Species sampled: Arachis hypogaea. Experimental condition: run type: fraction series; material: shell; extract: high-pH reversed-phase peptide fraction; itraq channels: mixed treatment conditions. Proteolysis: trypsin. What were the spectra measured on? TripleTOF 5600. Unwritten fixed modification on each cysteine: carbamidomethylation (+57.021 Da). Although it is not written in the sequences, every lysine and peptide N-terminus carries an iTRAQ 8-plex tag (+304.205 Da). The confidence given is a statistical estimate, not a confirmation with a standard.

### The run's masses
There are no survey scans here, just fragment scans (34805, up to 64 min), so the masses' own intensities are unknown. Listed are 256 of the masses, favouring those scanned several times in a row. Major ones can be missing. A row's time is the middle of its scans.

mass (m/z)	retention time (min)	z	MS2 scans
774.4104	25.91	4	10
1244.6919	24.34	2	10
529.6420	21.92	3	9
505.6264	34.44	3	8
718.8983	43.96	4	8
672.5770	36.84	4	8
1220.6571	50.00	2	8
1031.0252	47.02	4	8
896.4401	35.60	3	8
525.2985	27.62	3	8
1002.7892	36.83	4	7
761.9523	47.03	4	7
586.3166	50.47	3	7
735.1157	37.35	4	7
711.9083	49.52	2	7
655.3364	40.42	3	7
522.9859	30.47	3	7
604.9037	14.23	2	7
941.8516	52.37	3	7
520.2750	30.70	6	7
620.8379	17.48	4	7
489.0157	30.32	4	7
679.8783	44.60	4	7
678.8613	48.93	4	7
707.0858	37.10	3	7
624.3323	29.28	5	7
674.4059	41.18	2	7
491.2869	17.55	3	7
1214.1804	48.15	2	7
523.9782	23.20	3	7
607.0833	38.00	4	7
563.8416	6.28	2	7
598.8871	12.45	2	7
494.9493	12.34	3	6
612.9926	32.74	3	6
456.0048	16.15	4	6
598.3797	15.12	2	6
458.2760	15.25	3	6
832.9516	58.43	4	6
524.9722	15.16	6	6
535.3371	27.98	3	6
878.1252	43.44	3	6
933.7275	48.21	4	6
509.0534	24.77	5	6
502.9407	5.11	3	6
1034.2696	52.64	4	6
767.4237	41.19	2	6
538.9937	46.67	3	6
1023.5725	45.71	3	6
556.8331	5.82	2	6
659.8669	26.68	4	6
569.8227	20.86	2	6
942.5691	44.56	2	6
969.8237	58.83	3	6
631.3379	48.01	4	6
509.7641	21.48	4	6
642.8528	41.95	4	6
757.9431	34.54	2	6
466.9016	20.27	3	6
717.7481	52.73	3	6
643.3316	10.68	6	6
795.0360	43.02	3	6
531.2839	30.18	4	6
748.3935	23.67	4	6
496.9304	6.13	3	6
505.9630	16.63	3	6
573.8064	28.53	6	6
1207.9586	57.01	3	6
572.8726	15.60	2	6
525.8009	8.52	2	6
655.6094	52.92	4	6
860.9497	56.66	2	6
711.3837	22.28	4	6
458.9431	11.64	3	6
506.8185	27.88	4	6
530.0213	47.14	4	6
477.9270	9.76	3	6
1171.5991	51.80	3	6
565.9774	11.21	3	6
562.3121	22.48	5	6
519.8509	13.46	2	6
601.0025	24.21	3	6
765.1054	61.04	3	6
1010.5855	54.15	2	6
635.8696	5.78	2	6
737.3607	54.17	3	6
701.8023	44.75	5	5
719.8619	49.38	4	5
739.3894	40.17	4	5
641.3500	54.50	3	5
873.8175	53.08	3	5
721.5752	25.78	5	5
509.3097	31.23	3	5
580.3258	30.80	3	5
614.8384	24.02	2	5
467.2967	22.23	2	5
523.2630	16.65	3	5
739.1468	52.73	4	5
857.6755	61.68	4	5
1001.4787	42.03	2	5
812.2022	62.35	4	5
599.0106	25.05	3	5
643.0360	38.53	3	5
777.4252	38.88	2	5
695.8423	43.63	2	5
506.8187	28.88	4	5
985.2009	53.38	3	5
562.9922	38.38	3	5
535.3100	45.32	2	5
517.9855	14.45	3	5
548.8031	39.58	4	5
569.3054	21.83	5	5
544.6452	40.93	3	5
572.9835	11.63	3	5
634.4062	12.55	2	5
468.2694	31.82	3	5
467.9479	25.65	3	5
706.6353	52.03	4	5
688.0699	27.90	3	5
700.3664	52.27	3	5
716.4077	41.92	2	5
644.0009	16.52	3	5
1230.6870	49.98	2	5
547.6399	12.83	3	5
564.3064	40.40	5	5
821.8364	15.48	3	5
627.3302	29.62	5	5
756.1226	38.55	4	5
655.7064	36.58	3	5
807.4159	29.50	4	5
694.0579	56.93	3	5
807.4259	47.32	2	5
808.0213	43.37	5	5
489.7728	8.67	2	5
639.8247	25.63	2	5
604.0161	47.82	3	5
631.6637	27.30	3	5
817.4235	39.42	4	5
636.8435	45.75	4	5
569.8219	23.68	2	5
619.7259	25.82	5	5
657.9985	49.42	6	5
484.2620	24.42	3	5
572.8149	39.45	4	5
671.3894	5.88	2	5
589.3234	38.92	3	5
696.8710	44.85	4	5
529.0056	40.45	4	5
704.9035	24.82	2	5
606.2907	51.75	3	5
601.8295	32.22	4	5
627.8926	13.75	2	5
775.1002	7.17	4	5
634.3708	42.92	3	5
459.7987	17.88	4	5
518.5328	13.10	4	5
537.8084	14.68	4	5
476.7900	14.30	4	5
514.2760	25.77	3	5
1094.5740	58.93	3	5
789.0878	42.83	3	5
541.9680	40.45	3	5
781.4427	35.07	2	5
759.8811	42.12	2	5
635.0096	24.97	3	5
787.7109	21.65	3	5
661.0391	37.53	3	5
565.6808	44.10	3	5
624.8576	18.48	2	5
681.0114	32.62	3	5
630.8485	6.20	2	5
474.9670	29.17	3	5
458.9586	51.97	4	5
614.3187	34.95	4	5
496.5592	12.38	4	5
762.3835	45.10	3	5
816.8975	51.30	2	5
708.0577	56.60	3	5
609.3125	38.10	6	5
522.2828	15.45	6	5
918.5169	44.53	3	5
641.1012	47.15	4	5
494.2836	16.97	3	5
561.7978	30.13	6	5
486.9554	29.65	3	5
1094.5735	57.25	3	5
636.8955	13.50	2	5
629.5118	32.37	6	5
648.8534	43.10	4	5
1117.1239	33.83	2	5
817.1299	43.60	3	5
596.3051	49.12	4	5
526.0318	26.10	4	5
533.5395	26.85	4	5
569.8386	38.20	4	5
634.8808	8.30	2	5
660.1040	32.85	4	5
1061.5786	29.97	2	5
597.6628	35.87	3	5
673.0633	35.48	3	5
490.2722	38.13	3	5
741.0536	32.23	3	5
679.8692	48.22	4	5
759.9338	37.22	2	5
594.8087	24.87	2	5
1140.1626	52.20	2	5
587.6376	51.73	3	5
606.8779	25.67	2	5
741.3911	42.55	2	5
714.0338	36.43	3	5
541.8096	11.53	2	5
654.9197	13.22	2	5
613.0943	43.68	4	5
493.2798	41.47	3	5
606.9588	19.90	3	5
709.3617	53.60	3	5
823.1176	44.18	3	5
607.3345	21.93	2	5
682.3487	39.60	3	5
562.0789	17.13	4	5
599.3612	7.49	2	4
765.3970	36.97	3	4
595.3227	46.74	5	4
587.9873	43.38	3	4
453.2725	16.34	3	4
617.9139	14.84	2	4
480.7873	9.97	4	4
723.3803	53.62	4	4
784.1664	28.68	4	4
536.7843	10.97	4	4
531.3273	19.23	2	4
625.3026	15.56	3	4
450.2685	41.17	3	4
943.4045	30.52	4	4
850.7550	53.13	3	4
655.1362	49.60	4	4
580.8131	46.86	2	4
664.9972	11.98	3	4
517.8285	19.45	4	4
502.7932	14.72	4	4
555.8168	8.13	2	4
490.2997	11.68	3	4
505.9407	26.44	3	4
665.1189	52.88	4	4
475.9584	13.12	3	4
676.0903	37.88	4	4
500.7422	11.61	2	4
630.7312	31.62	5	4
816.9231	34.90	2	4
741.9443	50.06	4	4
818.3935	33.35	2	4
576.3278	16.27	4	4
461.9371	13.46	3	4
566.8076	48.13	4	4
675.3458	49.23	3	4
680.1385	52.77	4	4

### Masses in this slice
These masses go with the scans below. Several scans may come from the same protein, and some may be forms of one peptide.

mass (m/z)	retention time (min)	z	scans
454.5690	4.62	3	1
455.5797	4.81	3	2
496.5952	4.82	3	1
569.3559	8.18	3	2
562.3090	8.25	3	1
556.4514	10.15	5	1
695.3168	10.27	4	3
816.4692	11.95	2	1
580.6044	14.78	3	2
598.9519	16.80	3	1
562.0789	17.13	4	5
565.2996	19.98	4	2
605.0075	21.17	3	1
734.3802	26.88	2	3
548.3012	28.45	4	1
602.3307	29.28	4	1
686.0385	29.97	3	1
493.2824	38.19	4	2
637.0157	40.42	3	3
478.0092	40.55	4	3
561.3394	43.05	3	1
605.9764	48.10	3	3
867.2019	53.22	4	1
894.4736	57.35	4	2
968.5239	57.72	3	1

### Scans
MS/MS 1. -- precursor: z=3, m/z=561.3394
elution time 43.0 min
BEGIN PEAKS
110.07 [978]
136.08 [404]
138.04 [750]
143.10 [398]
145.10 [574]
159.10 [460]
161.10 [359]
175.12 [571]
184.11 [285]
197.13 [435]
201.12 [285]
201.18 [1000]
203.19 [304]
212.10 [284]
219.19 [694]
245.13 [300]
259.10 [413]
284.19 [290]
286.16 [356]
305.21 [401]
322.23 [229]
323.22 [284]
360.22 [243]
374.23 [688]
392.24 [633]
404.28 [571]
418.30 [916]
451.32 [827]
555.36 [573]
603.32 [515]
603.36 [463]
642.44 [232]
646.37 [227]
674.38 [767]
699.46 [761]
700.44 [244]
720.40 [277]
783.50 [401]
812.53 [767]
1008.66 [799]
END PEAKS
Peptide: SPNAPVIGLILQR, probability 0.85
Fragment annotation:
175.12 → y_1
286.16 → y_2-NH3
305.21 → intact tag
555.36 → p-H2O+++
603.36 → b_3
642.44 → y_5
674.38 → b_4
699.46 → y_6
812.53 → y_7
1008.66 → y_9

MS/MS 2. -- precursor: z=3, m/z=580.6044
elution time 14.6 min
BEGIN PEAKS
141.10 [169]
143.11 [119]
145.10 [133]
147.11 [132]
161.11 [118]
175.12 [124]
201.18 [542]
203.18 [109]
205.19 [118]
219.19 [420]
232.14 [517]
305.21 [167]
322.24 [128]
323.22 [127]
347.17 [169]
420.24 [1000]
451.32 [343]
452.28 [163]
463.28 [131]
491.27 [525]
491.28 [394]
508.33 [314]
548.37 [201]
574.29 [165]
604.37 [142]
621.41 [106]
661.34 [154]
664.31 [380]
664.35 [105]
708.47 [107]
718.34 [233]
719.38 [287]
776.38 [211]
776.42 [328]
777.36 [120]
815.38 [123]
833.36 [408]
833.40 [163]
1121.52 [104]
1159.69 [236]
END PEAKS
Peptide: DAIDGMN[+0.9840]GSNLDGR, probability 0.30
Fragment annotation:
175.12 → y_1
232.14 → y_2
305.21 → intact tag
347.17 → y_3
420.24 → b_1
463.28 → a_2
491.28 → b_2
574.29 → y_5
661.34 → y_6
718.34 → y_7
719.38 → b_4
776.42 → b_5
815.38 → y_8-H2O
833.36 → y_8

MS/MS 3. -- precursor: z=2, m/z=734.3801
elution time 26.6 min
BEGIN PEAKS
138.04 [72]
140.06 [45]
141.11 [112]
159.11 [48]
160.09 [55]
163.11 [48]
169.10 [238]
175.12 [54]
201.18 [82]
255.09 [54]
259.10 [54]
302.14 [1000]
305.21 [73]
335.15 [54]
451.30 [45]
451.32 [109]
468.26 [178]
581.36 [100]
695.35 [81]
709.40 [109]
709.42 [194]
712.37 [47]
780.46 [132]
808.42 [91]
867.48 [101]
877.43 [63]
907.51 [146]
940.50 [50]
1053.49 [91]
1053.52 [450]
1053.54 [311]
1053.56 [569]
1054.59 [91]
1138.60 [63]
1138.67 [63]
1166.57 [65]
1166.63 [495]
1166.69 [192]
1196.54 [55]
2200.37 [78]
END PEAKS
Peptide: YLQASADIPAD, probability 0.99
Fragment annotation:
169.10 → PA internal
302.14 → y_3
305.21 → intact tag
581.36 → b_2
709.42 → b_3
780.46 → b_4
867.48 → b_5
1053.56 → b_7
1166.63 → b_8

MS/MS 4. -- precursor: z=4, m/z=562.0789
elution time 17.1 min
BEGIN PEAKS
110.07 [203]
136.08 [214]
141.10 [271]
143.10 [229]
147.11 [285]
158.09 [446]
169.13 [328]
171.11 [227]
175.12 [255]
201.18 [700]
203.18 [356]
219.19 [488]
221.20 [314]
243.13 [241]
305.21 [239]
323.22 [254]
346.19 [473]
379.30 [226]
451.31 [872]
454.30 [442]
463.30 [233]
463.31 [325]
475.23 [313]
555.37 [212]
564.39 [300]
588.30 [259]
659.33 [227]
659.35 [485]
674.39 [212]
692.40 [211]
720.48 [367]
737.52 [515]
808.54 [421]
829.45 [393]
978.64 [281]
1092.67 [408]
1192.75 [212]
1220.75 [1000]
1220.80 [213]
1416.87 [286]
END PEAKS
Peptide: KAVANQPVAVAIEGGGR, probability 0.99
Fragment annotation:
158.09 → y_1-NH3
175.12 → y_1
305.21 → intact tag
346.19 → y_4
454.30 → b_3++
475.23 → y_5
588.30 → y_6
659.35 → y_7
737.52 → b_1
808.54 → b_2
829.45 → y_9
978.64 → b_4
1092.67 → b_5
1192.75 → a_6
1220.75 → b_6
1416.87 → b_8

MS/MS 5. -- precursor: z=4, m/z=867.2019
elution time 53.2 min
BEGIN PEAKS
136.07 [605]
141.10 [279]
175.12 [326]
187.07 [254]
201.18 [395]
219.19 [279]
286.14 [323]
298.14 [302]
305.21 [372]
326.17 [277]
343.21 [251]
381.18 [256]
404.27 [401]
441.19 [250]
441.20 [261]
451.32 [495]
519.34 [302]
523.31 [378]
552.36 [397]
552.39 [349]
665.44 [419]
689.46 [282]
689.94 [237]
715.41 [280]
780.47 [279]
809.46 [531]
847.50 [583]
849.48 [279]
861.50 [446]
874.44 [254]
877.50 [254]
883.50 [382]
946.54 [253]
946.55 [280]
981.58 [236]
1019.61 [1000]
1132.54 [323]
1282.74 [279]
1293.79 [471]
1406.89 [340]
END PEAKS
Peptide: VYGSYEEVLDDPEVDAVYVPLPTSLHVR, probability 0.60
Fragment annotation:
136.07 → imm. Y
175.12 → y_1
286.14 → VDA internal
305.21 → intact tag
326.17 → PEV internal
404.27 → b_1
809.46 → y_7
874.44 → b_5
1019.61 → y_9
1132.54 → b_7

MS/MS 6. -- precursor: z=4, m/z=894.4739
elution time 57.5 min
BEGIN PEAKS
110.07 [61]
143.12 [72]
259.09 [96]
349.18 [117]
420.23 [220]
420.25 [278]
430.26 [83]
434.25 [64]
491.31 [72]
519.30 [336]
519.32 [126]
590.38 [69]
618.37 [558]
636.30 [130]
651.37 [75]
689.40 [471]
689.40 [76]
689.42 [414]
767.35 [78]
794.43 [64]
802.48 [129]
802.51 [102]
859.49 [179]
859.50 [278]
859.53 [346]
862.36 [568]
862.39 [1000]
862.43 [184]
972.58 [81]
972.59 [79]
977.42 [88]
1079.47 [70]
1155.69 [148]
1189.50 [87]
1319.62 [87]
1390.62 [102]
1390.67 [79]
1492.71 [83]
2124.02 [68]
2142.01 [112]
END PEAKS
Peptide: DVVAIGIGGSFLGPLFVHTALQTDPEASESSR, probability 0.90
Fragment annotation:
110.07 → imm. H
349.18 → y_3
420.25 → b_1
491.31 → a_2
519.30 → b_2
590.38 → a_3
618.37 → b_3
636.30 → y_6
689.42 → b_4
802.48 → b_5
859.50 → b_6
862.39 → y_8
972.59 → b_7
977.42 → y_9
1155.69 → b_10-H2O
1189.50 → y_11-NH3
1319.62 → y_12
1390.62 → y_13
2124.02 → y_20-H2O
2142.01 → y_20

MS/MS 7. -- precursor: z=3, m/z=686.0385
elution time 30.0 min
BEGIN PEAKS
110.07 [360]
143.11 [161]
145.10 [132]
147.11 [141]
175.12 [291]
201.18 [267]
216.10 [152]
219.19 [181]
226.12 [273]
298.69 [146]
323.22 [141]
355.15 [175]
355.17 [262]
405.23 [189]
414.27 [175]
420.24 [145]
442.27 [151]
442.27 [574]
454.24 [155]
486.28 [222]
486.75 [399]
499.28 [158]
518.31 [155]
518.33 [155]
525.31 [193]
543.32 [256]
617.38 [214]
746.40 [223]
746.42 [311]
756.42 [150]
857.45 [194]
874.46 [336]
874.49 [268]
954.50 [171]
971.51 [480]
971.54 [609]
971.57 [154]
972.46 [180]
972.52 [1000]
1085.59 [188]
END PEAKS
Peptide: HTVNTDLPQEVLMVR, probability 0.99
Fragment annotation:
110.07 → imm. H
175.12 → y_1
405.23 → y_3
414.27 → a_1
420.24 → b_5-H2O++
442.27 → b_1
486.28 → y_8++
486.75 → b_6++
518.31 → y_4
525.31 → b_2-H2O
543.32 → b_2
617.38 → y_5
746.42 → y_6
756.42 → b_4
857.45 → y_7-NH3
874.49 → y_7
954.50 → b_6-H2O
971.54 → y_8
972.52 → b_6
1085.59 → b_7

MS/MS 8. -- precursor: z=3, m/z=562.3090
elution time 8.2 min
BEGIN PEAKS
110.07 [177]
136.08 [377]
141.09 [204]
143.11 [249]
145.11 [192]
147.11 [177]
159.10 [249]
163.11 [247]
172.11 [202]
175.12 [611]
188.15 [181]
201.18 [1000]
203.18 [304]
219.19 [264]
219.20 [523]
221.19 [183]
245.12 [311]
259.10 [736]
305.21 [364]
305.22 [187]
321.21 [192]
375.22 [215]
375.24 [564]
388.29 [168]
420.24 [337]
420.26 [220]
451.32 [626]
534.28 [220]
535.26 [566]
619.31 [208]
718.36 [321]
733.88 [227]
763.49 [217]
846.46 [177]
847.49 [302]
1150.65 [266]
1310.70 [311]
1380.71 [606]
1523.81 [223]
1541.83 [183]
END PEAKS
Peptide: DDKVEDLSR, probability 0.99
Fragment annotation:
175.12 → y_1
245.12 → y_2-NH3
375.24 → y_3
420.24 → b_1
535.26 → b_2
619.31 → y_5
718.36 → y_6
1150.65 → y_7
1310.70 → b_6

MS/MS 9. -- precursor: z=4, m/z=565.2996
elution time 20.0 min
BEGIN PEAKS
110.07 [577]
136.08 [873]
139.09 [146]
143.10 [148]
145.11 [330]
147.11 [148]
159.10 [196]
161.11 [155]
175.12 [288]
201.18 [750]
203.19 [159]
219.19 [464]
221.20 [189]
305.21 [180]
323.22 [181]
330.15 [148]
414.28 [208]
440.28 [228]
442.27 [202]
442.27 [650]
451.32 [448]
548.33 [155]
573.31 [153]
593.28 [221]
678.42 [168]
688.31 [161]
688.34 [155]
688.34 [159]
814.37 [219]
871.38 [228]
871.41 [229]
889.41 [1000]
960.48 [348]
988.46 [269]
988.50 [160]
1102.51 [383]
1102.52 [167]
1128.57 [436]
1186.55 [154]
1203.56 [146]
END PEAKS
Peptide: HMDGSGVNTYTLINK, probability 0.99
Fragment annotation:
110.07 → imm. H
136.08 → imm. Y
414.28 → a_1
442.27 → TLIN internal
442.27 → b_1
451.32 → y_1
548.33 → y_2-NH3
573.31 → b_2
593.28 → b_9-H2O++
688.34 → b_3
814.37 → b_5-H2O
871.41 → b_6-H2O
889.41 → b_6
1102.52 → b_8
1186.55 → b_9-NH3
1203.56 → b_9

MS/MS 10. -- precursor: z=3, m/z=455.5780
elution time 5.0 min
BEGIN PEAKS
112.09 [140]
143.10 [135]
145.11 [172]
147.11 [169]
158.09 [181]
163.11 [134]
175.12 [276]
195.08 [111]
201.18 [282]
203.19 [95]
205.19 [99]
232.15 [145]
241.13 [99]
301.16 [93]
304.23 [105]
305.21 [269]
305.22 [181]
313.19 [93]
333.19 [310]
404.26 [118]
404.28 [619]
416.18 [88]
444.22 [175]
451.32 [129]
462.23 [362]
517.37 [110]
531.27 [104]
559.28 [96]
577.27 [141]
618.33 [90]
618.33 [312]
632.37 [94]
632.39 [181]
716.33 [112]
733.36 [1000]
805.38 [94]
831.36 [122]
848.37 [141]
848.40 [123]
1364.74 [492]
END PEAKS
Peptide: VIN[+0.9840]DRETGR, probability 0.99
Fragment annotation:
112.09 → imm. R-NH3
158.09 → y_1-NH3
175.12 → y_1
301.16 → y_5-NH3++
305.22 → intact tag
333.19 → y_3
404.28 → b_1
416.18 → y_7-NH3++
444.22 → y_4-H2O
462.23 → y_4
517.37 → b_2
618.33 → y_5
632.39 → b_3
716.33 → y_6-NH3
733.36 → y_6
831.36 → y_7-NH3
848.40 → y_7

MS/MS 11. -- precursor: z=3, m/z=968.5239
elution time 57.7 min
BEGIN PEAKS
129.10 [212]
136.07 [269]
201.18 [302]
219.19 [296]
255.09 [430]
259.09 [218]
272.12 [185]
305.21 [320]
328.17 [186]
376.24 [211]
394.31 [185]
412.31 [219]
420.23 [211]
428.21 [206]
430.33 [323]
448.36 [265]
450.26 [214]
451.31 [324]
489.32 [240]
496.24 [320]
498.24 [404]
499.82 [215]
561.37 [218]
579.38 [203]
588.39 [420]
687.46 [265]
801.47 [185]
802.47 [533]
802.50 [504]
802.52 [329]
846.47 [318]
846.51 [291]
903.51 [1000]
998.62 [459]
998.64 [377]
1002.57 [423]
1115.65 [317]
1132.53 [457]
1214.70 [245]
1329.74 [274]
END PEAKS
Peptide: AIVVDPVMVSTSADVLVGPSVLAGFR, probability 0.90
Fragment annotation:
305.21 → intact tag
376.24 → b_1
588.39 → b_3
687.46 → b_4
802.50 → b_5
846.47 → y_8
903.51 → y_9
998.62 → b_7
1002.57 → y_10
1115.65 → y_11
1214.70 → y_12
1329.74 → y_13

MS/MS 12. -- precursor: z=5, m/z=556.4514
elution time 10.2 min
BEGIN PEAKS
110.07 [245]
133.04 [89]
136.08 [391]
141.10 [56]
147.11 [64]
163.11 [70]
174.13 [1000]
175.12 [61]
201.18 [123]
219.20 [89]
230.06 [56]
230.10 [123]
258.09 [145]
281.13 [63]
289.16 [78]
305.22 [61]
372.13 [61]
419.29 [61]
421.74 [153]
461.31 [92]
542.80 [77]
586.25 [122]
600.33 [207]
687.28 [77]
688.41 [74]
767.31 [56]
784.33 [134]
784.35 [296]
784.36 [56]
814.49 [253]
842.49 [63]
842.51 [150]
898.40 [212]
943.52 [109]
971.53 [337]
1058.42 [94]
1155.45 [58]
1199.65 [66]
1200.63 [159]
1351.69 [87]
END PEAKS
Peptide: RPFHEIDCTYPCNPTCHNR, probability 0.99
Fragment annotation:
110.07 → imm. H
133.04 → imm. C(cam)
136.08 → imm. Y
175.12 → y_1
230.10 → PC-CO internal
258.09 → PC internal
289.16 → y_2
372.13 → PCN internal
461.31 → b_1
586.25 → y_4
600.33 → b_7++
688.41 → b_3-NH3
784.35 → y_6
814.49 → a_4
842.49 → b_4
898.40 → y_7
971.53 → b_5
1058.42 → y_8
1199.65 → b_7

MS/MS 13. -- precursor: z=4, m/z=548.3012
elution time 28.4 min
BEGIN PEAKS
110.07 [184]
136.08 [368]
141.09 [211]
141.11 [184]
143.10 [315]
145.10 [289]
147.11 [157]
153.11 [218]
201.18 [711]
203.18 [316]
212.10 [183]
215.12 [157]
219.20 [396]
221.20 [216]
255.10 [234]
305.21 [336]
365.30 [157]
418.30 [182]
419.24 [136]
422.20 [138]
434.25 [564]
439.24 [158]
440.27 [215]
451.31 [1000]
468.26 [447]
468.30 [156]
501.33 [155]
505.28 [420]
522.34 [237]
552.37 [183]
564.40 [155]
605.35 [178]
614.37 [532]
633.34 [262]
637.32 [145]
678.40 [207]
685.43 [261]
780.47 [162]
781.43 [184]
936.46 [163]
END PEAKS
Peptide: EAQFSSPNLNIAYK, probability 0.90
Fragment annotation:
136.08 → imm. Y
305.21 → intact tag
434.25 → b_1
451.31 → y_1
505.28 → b_2
605.35 → a_3
614.37 → y_2
633.34 → b_3
936.46 → b_6-H2O

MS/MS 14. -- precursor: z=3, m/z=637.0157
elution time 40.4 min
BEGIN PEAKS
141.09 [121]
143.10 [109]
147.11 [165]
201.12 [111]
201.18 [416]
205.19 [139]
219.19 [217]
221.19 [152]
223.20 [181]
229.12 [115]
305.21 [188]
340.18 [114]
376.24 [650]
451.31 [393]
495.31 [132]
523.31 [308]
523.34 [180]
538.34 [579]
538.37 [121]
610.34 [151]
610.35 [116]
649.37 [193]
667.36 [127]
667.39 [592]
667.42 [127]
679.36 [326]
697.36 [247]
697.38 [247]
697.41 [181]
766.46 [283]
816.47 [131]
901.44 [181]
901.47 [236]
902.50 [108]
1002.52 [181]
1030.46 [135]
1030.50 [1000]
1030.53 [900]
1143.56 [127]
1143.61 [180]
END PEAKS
Peptide: AFSSFGEIVESK, probability 0.90
Fragment annotation:
305.21 → intact tag
451.31 → y_1
523.31 → b_2
538.34 → y_2
610.35 → b_3
649.37 → y_3-H2O
667.39 → y_3
697.38 → b_4
766.46 → y_4
901.47 → b_6
1002.52 → a_7
1030.53 → b_7
1143.61 → b_8

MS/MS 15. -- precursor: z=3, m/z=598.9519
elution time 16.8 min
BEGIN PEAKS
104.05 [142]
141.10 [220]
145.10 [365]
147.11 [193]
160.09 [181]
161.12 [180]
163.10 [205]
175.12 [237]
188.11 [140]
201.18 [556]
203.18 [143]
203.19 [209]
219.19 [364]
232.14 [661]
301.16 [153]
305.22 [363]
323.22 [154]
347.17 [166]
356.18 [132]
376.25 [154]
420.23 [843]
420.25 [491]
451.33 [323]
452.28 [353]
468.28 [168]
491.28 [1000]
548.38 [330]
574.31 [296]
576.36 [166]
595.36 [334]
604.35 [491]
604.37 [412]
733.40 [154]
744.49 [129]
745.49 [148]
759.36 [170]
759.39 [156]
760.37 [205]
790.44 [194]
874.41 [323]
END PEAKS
Peptide: DAIEGMN[+0.9840]GQNLDGR, probability 0.90 / DAIEGMNGQN[+0.9840]LDGR, probability 0.05
The doubt is over which residue is modified.
Fragment annotation for the leading candidate:
104.05 → imm. M
175.12 → y_1
232.14 → y_2
347.17 → y_3
491.28 → b_2
576.36 → a_3
604.37 → b_3
733.40 → b_4
759.39 → y_7
874.41 → y_8

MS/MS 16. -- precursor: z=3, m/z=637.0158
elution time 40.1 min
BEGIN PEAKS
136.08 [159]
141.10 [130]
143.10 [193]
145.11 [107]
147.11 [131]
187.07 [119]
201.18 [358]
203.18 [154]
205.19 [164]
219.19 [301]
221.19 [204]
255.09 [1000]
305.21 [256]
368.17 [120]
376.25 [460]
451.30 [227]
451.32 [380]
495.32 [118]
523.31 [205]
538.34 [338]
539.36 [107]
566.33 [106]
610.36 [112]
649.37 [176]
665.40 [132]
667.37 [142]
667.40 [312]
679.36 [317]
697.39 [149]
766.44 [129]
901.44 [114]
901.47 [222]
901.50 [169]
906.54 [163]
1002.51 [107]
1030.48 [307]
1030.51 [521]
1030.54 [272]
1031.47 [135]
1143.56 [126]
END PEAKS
The same precursor as scan 14 and at about the same time. Shared peaks include that scan's b_2, b_3, b_4, b_6, b_7, y_1, y_2 and y_3.
Peptide: AFSSFGEIVESK, probability 0.90
Fragment annotation:
305.21 → intact tag
376.25 → b_1
451.32 → y_1
495.32 → a_2
523.31 → b_2
538.34 → y_2
610.36 → b_3
649.37 → y_3-H2O
667.40 → y_3
679.36 → b_4-H2O
697.39 → b_4
901.47 → b_6
1002.51 → a_7
1030.51 → b_7

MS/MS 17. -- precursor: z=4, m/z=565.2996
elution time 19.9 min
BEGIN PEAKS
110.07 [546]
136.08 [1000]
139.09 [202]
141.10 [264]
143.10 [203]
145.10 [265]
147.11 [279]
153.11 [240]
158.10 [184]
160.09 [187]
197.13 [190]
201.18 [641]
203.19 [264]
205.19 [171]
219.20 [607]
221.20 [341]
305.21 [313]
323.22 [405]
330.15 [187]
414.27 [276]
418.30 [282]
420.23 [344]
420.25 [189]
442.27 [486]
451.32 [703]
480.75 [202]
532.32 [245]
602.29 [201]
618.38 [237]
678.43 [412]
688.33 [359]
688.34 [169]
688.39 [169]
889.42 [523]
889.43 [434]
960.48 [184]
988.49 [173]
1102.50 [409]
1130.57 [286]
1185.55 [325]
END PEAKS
The same precursor as scan 9 and at about the same time. Shared peaks include scan 9's b_1, b_3, b_6 and y_1.
Peptide: HMDGSGVNTYTLINK, probability 0.90
Fragment annotation:
110.07 → imm. H
136.08 → imm. Y
305.21 → intact tag
414.27 → a_1
442.27 → b_1
451.32 → y_1
602.29 → b_9++
688.34 → b_3
889.42 → b_6
960.48 → a_7
988.49 → b_7
1185.55 → b_9-H2O

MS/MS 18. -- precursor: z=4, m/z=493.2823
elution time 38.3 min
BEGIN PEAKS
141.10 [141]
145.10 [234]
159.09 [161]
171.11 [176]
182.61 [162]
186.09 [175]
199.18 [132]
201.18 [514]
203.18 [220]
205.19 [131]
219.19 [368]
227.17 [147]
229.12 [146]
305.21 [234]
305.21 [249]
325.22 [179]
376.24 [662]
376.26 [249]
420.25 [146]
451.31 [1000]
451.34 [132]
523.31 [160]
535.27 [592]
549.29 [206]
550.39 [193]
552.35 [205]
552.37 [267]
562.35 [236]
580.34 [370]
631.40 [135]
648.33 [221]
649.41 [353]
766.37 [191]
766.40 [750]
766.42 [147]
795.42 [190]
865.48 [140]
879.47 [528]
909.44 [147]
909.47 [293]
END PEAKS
Peptide: AFGADLILTDPTK, probability 0.99
Fragment annotation:
227.17 → LI internal
229.12 → DL internal
305.21 → intact tag
325.22 → y_3++
376.24 → b_1
451.31 → y_1
523.31 → b_2
552.35 → a_3
552.37 → y_2
580.34 → b_3
631.40 → y_3-H2O
649.41 → y_3
766.40 → b_5
865.48 → y_5
879.47 → b_6

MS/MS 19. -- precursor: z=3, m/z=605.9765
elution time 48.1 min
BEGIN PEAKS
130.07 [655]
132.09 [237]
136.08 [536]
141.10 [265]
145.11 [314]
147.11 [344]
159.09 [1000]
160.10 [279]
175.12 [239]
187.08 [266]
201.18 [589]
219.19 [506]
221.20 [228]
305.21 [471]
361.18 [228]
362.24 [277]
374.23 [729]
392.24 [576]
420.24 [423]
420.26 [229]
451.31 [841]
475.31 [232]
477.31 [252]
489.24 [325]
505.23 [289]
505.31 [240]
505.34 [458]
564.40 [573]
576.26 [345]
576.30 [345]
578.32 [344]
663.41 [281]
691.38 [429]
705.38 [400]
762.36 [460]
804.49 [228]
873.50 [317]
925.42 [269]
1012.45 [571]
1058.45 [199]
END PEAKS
Peptide: SIWISYWSQADR, probability 0.99
Fragment annotation:
136.08 → imm. Y
159.09 → imm. W
175.12 → y_1
305.21 → intact tag
361.18 → y_3
392.24 → b_1
489.24 → y_4
505.34 → b_2
576.26 → y_5
663.41 → a_3
762.36 → y_6
804.49 → b_4
873.50 → b_5-H2O
925.42 → y_7
1012.45 → y_8

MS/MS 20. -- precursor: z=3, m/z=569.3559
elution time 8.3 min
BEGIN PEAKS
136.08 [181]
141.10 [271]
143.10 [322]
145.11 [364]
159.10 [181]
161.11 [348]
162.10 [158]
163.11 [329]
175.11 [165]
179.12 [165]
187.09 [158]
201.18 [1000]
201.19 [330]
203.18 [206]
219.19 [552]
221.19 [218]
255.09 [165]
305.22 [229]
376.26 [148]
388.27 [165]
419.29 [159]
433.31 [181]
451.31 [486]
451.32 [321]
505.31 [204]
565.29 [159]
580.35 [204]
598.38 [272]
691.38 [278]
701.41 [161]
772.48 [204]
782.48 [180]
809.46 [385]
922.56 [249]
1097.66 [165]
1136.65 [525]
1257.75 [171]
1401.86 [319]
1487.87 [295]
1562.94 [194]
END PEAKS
Peptide: KGAGSVFK, probability 0.90
Fragment annotation:
433.31 → y_1-H2O
451.32 → y_1
505.31 → b_5++
598.38 → y_2

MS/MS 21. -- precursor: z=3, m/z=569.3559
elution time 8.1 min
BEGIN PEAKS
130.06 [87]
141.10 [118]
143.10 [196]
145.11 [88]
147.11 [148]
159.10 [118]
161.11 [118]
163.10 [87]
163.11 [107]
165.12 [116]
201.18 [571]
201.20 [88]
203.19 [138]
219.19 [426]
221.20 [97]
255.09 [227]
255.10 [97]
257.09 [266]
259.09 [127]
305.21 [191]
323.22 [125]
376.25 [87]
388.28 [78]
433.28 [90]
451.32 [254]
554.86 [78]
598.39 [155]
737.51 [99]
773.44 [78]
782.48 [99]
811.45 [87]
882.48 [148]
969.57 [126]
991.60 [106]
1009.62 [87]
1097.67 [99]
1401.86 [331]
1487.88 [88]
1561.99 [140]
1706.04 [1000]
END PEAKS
Peptide: KGAGSVFK, probability 0.90
Fragment annotation:
305.21 → intact tag
433.28 → b_3++
451.32 → y_1
554.86 → b_6++
598.39 → y_2
737.51 → b_1
969.57 → y_7
991.60 → b_5-H2O
1009.62 → b_5

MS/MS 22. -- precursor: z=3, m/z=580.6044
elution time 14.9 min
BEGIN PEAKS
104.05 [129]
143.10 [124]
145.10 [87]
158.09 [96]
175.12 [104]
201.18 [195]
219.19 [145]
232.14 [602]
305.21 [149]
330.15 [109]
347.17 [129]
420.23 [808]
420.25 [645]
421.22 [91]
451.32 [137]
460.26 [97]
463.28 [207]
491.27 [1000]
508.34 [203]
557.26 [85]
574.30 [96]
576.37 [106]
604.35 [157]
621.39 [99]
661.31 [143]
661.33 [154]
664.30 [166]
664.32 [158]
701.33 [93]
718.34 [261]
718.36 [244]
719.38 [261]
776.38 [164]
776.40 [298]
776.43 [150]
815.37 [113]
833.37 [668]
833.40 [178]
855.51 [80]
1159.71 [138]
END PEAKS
Peptide: DAIDGMN[+0.9840]GSNLDGR, probability 0.40
Fragment annotation:
104.05 → imm. M
158.09 → y_1-NH3
232.14 → y_2
305.21 → intact tag
347.17 → y_3
460.26 → y_4
463.28 → a_2
491.27 → b_2
557.26 → y_5-NH3
574.30 → y_5
576.37 → a_3
604.35 → b_3
661.33 → y_6
701.33 → y_7-NH3
718.36 → y_7
719.38 → b_4
776.40 → b_5
815.37 → y_8-H2O
833.37 → y_8

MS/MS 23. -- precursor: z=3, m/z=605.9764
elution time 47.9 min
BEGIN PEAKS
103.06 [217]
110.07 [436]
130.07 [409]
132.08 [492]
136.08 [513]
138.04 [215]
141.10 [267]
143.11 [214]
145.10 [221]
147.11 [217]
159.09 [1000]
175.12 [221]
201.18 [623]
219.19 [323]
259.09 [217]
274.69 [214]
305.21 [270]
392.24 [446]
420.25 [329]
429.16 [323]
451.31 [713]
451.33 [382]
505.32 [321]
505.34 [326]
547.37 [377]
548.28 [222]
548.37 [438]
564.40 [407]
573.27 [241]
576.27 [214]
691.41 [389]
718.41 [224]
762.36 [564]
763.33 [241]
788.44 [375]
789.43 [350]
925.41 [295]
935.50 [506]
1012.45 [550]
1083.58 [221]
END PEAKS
Same precursor as scan 19 and at about the same time. The peaks in common include scan 19's b_1, y_1, y_5, y_6, y_7 and y_8.
Peptide: SIWISYWSQADR, probability 0.99
Fragment annotation:
136.08 → imm. Y
159.09 → imm. W
175.12 → y_1
305.21 → intact tag
392.24 → b_1
505.32 → b_2
576.27 → y_5
691.41 → b_3
762.36 → y_6
925.41 → y_7
1012.45 → y_8

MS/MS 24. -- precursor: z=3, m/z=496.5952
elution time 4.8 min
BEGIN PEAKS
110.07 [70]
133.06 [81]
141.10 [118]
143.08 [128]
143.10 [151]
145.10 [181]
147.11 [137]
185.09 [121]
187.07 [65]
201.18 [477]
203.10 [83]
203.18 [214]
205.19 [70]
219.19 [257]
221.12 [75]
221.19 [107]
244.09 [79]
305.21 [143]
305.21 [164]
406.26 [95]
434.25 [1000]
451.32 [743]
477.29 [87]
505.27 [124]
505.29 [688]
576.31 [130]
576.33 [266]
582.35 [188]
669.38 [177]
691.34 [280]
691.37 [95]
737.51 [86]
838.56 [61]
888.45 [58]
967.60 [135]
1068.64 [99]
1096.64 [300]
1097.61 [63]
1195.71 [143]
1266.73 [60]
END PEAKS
Peptide: EAADQSMK, probability 0.99
Fragment annotation:
143.08 → AA internal
244.09 → DQ internal
305.21 → intact tag
406.26 → a_1
434.25 → b_1
451.32 → y_1
505.29 → b_2
576.33 → b_3
582.35 → y_2
669.38 → y_3

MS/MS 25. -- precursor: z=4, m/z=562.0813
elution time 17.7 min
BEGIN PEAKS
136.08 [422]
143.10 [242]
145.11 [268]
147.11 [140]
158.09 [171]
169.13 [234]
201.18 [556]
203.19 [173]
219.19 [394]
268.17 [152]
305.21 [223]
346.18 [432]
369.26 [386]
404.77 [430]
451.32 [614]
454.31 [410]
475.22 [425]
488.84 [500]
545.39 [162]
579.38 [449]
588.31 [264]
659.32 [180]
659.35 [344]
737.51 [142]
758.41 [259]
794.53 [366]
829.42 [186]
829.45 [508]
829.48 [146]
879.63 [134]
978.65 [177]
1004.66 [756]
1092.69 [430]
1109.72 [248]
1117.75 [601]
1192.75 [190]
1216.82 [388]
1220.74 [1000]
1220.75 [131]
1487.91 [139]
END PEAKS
Same precursor as scan 4. The peaks in common include that scan's b_4, b_5, b_6, y_4, y_5, y_6, y_7 and y_9.
Peptide: KAVANQPVAVAIEGGGR, probability 0.99
Fragment annotation:
158.09 → y_1-NH3
305.21 → intact tag
346.18 → y_4
369.26 → b_1++
404.77 → b_2++
454.31 → b_3++
475.22 → y_5
588.31 → y_6
659.35 → y_7
737.51 → b_1
758.41 → y_8
829.45 → y_9
879.63 → a_3
978.65 → b_4
1092.69 → b_5
1220.75 → b_6
1487.91 → b_9
Likely co-fragmented peptide: KGPLIVYGTEGAK, 4+, precursor 562.09. Ions: y_3 579.38, b_2 794.53, b_4 1004.66, b_5 1117.75, b_6 1216.82

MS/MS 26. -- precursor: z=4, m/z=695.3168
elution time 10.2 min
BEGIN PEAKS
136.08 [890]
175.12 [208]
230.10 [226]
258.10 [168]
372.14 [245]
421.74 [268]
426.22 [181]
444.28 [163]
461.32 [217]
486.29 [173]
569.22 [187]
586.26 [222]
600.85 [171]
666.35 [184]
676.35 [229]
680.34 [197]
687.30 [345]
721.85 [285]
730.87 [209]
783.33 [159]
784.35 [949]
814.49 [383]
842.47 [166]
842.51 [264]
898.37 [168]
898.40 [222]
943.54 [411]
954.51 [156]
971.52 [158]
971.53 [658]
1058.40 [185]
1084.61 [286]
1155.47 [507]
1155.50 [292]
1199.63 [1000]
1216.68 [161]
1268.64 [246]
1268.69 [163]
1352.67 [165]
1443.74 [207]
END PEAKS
Same neutral mass as scan 12, in a different charge state and at about the same time. Shared peaks include scan 12's b_1, b_4, b_5, b_7, y_1, y_6, y_7 and y_8.
Peptide: RPFHEIDCTYPCNPTCHNR, probability 0.99
Fragment annotation:
136.08 → imm. Y
175.12 → y_1
426.22 → y_3
461.32 → b_1
569.22 → y_4-NH3
680.34 → b_8++
687.30 → y_5
721.85 → b_9-H2O++
730.87 → b_9++
784.35 → y_6
814.49 → a_4
842.51 → b_4
898.40 → y_7
943.54 → a_5
954.51 → b_5-NH3
971.53 → b_5
1058.40 → y_8
1084.61 → b_6
1155.47 → y_9
1199.63 → b_7

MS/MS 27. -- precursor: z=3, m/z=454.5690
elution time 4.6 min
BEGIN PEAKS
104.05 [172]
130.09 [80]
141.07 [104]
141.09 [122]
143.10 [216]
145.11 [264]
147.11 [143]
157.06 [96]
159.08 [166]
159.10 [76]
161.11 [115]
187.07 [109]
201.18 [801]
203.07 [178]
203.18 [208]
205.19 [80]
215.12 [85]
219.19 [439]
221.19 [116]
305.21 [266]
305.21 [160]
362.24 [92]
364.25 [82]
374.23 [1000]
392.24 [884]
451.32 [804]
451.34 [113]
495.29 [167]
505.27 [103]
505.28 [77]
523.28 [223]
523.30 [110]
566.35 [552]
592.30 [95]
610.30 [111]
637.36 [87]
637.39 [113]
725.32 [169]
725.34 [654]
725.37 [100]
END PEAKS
Peptide: SMSDADK, probability 0.90
Fragment annotation:
104.05 → imm. M
159.08 → DA-CO internal
187.07 → DA internal
203.07 → SD internal
305.21 → intact tag
364.25 → a_1
392.24 → b_1
451.32 → y_1
495.29 → a_2
505.27 → b_2-H2O
523.28 → b_2
566.35 → y_2
592.30 → b_3-H2O
637.39 → y_3
725.34 → b_4

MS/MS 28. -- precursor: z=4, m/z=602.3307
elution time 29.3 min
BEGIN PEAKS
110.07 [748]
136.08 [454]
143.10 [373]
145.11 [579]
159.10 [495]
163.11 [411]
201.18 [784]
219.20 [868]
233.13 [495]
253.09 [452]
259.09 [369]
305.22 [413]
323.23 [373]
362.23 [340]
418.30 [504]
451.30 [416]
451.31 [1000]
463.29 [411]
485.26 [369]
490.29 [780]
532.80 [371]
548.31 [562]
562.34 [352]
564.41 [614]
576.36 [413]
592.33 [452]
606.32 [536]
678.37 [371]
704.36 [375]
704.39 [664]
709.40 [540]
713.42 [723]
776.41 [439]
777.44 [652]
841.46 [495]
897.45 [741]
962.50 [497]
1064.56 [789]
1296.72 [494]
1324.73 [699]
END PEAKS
Peptide: GTLHVHDFIIPYEEK, probability 0.99
Fragment annotation:
110.07 → imm. H
136.08 → imm. Y
362.23 → b_1
451.31 → y_1
463.29 → b_2
485.26 → y_5++
532.80 → b_7++
562.34 → y_2-H2O
576.36 → b_3
606.32 → b_8++
709.40 → y_3
713.42 → b_4
1064.56 → b_7
1296.72 → a_9
1324.73 → b_9

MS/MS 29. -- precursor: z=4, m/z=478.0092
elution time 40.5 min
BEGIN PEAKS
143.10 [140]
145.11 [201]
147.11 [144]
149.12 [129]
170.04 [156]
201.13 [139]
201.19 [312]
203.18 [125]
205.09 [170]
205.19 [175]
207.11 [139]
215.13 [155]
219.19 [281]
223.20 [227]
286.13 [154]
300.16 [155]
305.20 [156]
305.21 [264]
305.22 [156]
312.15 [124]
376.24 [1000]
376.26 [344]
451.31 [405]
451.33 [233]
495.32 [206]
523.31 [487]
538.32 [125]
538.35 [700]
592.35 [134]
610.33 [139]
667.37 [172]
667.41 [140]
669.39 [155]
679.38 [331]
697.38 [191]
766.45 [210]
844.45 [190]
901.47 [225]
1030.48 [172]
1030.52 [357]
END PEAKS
Peptide: AFSAYGEIVESK, probability 0.99
Fragment annotation:
305.21 → intact tag
376.24 → b_1
495.32 → a_2
523.31 → b_2
538.35 → y_2
592.35 → b_3-H2O
766.45 → y_4
844.45 → b_5
901.47 → b_6
1030.52 → b_7

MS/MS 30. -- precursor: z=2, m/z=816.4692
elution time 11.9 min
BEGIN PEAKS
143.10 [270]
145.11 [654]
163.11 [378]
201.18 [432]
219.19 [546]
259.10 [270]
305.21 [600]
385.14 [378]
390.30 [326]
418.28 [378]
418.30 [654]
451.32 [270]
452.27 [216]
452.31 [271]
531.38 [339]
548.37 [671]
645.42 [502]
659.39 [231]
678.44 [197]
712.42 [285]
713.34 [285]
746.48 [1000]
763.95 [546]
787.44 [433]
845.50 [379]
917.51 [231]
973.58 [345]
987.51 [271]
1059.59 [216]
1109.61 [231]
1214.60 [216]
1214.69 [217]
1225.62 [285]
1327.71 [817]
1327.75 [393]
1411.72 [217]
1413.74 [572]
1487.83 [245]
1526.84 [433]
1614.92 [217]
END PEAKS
Peptide: none found

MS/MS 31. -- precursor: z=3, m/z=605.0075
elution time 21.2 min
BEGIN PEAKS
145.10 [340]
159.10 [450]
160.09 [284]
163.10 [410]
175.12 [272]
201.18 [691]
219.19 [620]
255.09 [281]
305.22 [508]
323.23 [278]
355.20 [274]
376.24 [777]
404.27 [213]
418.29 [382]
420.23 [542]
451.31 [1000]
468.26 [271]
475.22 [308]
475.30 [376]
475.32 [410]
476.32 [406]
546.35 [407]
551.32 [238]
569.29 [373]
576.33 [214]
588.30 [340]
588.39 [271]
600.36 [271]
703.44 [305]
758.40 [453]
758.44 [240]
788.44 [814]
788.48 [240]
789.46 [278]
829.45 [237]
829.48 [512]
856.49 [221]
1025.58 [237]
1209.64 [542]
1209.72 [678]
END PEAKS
Compared with scan 4, the neutral mass is about 432.29 Da lighter. Recurring here: that scan's y_1, y_5, y_6 and y_9. Moved by the same mass: scan 4's b_4 to 546.35 (b_3 here).
Peptide: AVANQPVAVAIEGGGR, probability 0.99
Fragment annotation:
175.12 → y_1
376.24 → b_1
475.22 → y_5
475.32 → b_2
546.35 → b_3
588.30 → y_6
758.40 → y_8
788.44 → b_5
829.45 → y_9
1025.58 → y_11

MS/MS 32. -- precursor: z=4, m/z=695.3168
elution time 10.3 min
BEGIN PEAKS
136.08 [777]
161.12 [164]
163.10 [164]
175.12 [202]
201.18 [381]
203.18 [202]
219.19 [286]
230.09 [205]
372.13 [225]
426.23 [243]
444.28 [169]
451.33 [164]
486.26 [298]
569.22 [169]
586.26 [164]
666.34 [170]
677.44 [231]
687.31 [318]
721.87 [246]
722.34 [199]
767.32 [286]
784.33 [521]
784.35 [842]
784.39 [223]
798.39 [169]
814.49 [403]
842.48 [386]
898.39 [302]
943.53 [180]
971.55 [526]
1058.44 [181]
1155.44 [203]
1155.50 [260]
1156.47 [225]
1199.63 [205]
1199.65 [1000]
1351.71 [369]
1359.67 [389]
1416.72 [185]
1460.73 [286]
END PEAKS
Same precursor as scan 26 and at about the same time. Recurring here: scan 26's b_5, b_7, y_1, y_3, y_5, y_6, y_7 and y_9.
Peptide: RPFHEIDCTYPCNPTCHNR, probability 0.99
Fragment annotation:
136.08 → imm. Y
175.12 → y_1
372.13 → PCN internal
426.23 → y_3
569.22 → y_4-NH3
586.26 → y_4
677.44 → a_3
687.31 → y_5
721.87 → b_9-H2O++
722.34 → b_9-NH3++
767.32 → y_6-NH3
784.35 → y_6
898.39 → y_7
971.55 → b_5
1058.44 → y_8
1155.50 → y_9
1199.65 → b_7
1359.67 → b_8
1460.73 → b_9

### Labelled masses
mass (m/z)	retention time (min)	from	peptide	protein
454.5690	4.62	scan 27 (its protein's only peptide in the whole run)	SMSDADK	High mobility group protein 1 (B4UW92) (rests on one peptide)
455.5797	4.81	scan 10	VIN[+0.9840]DRETGR	RRM domain-containing protein (A0A445A903)
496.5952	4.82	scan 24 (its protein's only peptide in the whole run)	EAADQSMK	14-3-3 domain-containing protein (A0A445ACY5) (rests on one peptide)
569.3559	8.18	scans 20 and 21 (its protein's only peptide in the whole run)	KGAGSVFK	Uncharacterized protein (A0A444Z989) (rests on one peptide)
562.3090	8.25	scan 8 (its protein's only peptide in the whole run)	DDKVEDLSR	Cullin-1 (A0A445D0L5) (rests on one peptide)
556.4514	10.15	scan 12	RPFHEIDCTYPCNPTCHNR	Pectin acetylesterase (A0A444WW48)
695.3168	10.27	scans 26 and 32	RPFHEIDCTYPCNPTCHNR	Pectin acetylesterase (A0A444WW48)
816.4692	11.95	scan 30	unassigned	-
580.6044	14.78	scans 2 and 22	DAIDGMN[+0.9840]GSNLDGR (only a guess)	RRM domain-containing protein (A0A445A903), if the peptide is right
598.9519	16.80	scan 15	DAIEGMN[+0.9840]GQNLDGR (site uncertain)	a variant or close relative of RRM domain-containing protein (A0A445A903)
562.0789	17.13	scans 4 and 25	KAVANQPVAVAIEGGGR	Cysteine proteinase (A0A445CXS3)
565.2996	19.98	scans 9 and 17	HMDGSGVNTYTLINK	Catalase (A0A445CCX1)
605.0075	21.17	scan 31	AVANQPVAVAIEGGGR	Cysteine proteinase (A0A445CXS3)
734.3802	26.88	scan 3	YLQASADIPAD	Glucose-6-phosphate isomerase (A0A444X813)
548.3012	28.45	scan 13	EAQFSSPNLNIAYK	magnesium chelatase (A0A445AIA6)
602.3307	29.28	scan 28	GTLHVHDFIIPYEEK	Uncharacterized protein (A0A445CYB3)
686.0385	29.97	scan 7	HTVNTDLPQEVLMVR	Uncharacterized protein (A0A445CYB3)
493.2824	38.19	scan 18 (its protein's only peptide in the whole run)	AFGADLILTDPTK	Cysteine synthase (A0A444ZMJ6) (rests on one peptide)
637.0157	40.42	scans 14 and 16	AFSSFGEIVESK	-
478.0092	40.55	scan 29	AFSAYGEIVESK	RRM domain-containing protein (A0A445A903)
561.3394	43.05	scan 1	SPNAPVIGLILQR	magnesium chelatase (A0A445AIA6)
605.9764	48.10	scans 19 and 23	SIWISYWSQADR	Catalase (A0A445CCX1)
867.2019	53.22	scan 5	VYGSYEEVLDDPEVDAVYVPLPTSLHVR (uncertain)	Uncharacterized protein (A0A445CYB3), if the peptide is right
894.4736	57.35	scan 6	DVVAIGIGGSFLGPLFVHTALQTDPEASESSR	Glucose-6-phosphate isomerase (A0A444X813)
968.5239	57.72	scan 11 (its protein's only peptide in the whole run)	AIVVDPVMVSTSADVLVGPSVLAGFR	Uncharacterized protein (A0A444ZC06) (rests on one peptide)

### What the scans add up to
- Scans 1 and 13: 2 peptides of magnesium chelatase (Ahy_B02g060283, A0A445AIA6). These scans cover residues 324-336 and 566-579 of its 1387 residues.
- Scans 3 and 6: 2 peptides of Glucose-6-phosphate isomerase (Ahy_B10g105390, A0A444X813). These scans cover residues 148-179 and 550-560 of its 568 residues.
- Scans 4, 25 and 31: 2 peptides of Cysteine proteinase (Ahy_A06g030910, A0A445CXS3). These scans cover residues 263-279 of its 465 residues.
- Scans 7 and 28: 2 peptides of Uncharacterized protein (Ahy_A05g021782, A0A445CYB3). These scans cover residues 258-272 and 298-312 of its 361 residues. Scan 5 may belong here too.
- Scans 9, 17, 19 and 23: 2 peptides of Catalase (Ahy_A07g034852, A0A445CCX1). These scans cover residues 201-215 and 467-478 of its 494 residues.
- Scans 10, 15 and 29: 3 peptides of RRM domain-containing protein (Ahy_B03g068103, A0A445A903) or of its close relatives. Scans 2 and 22 may belong here too.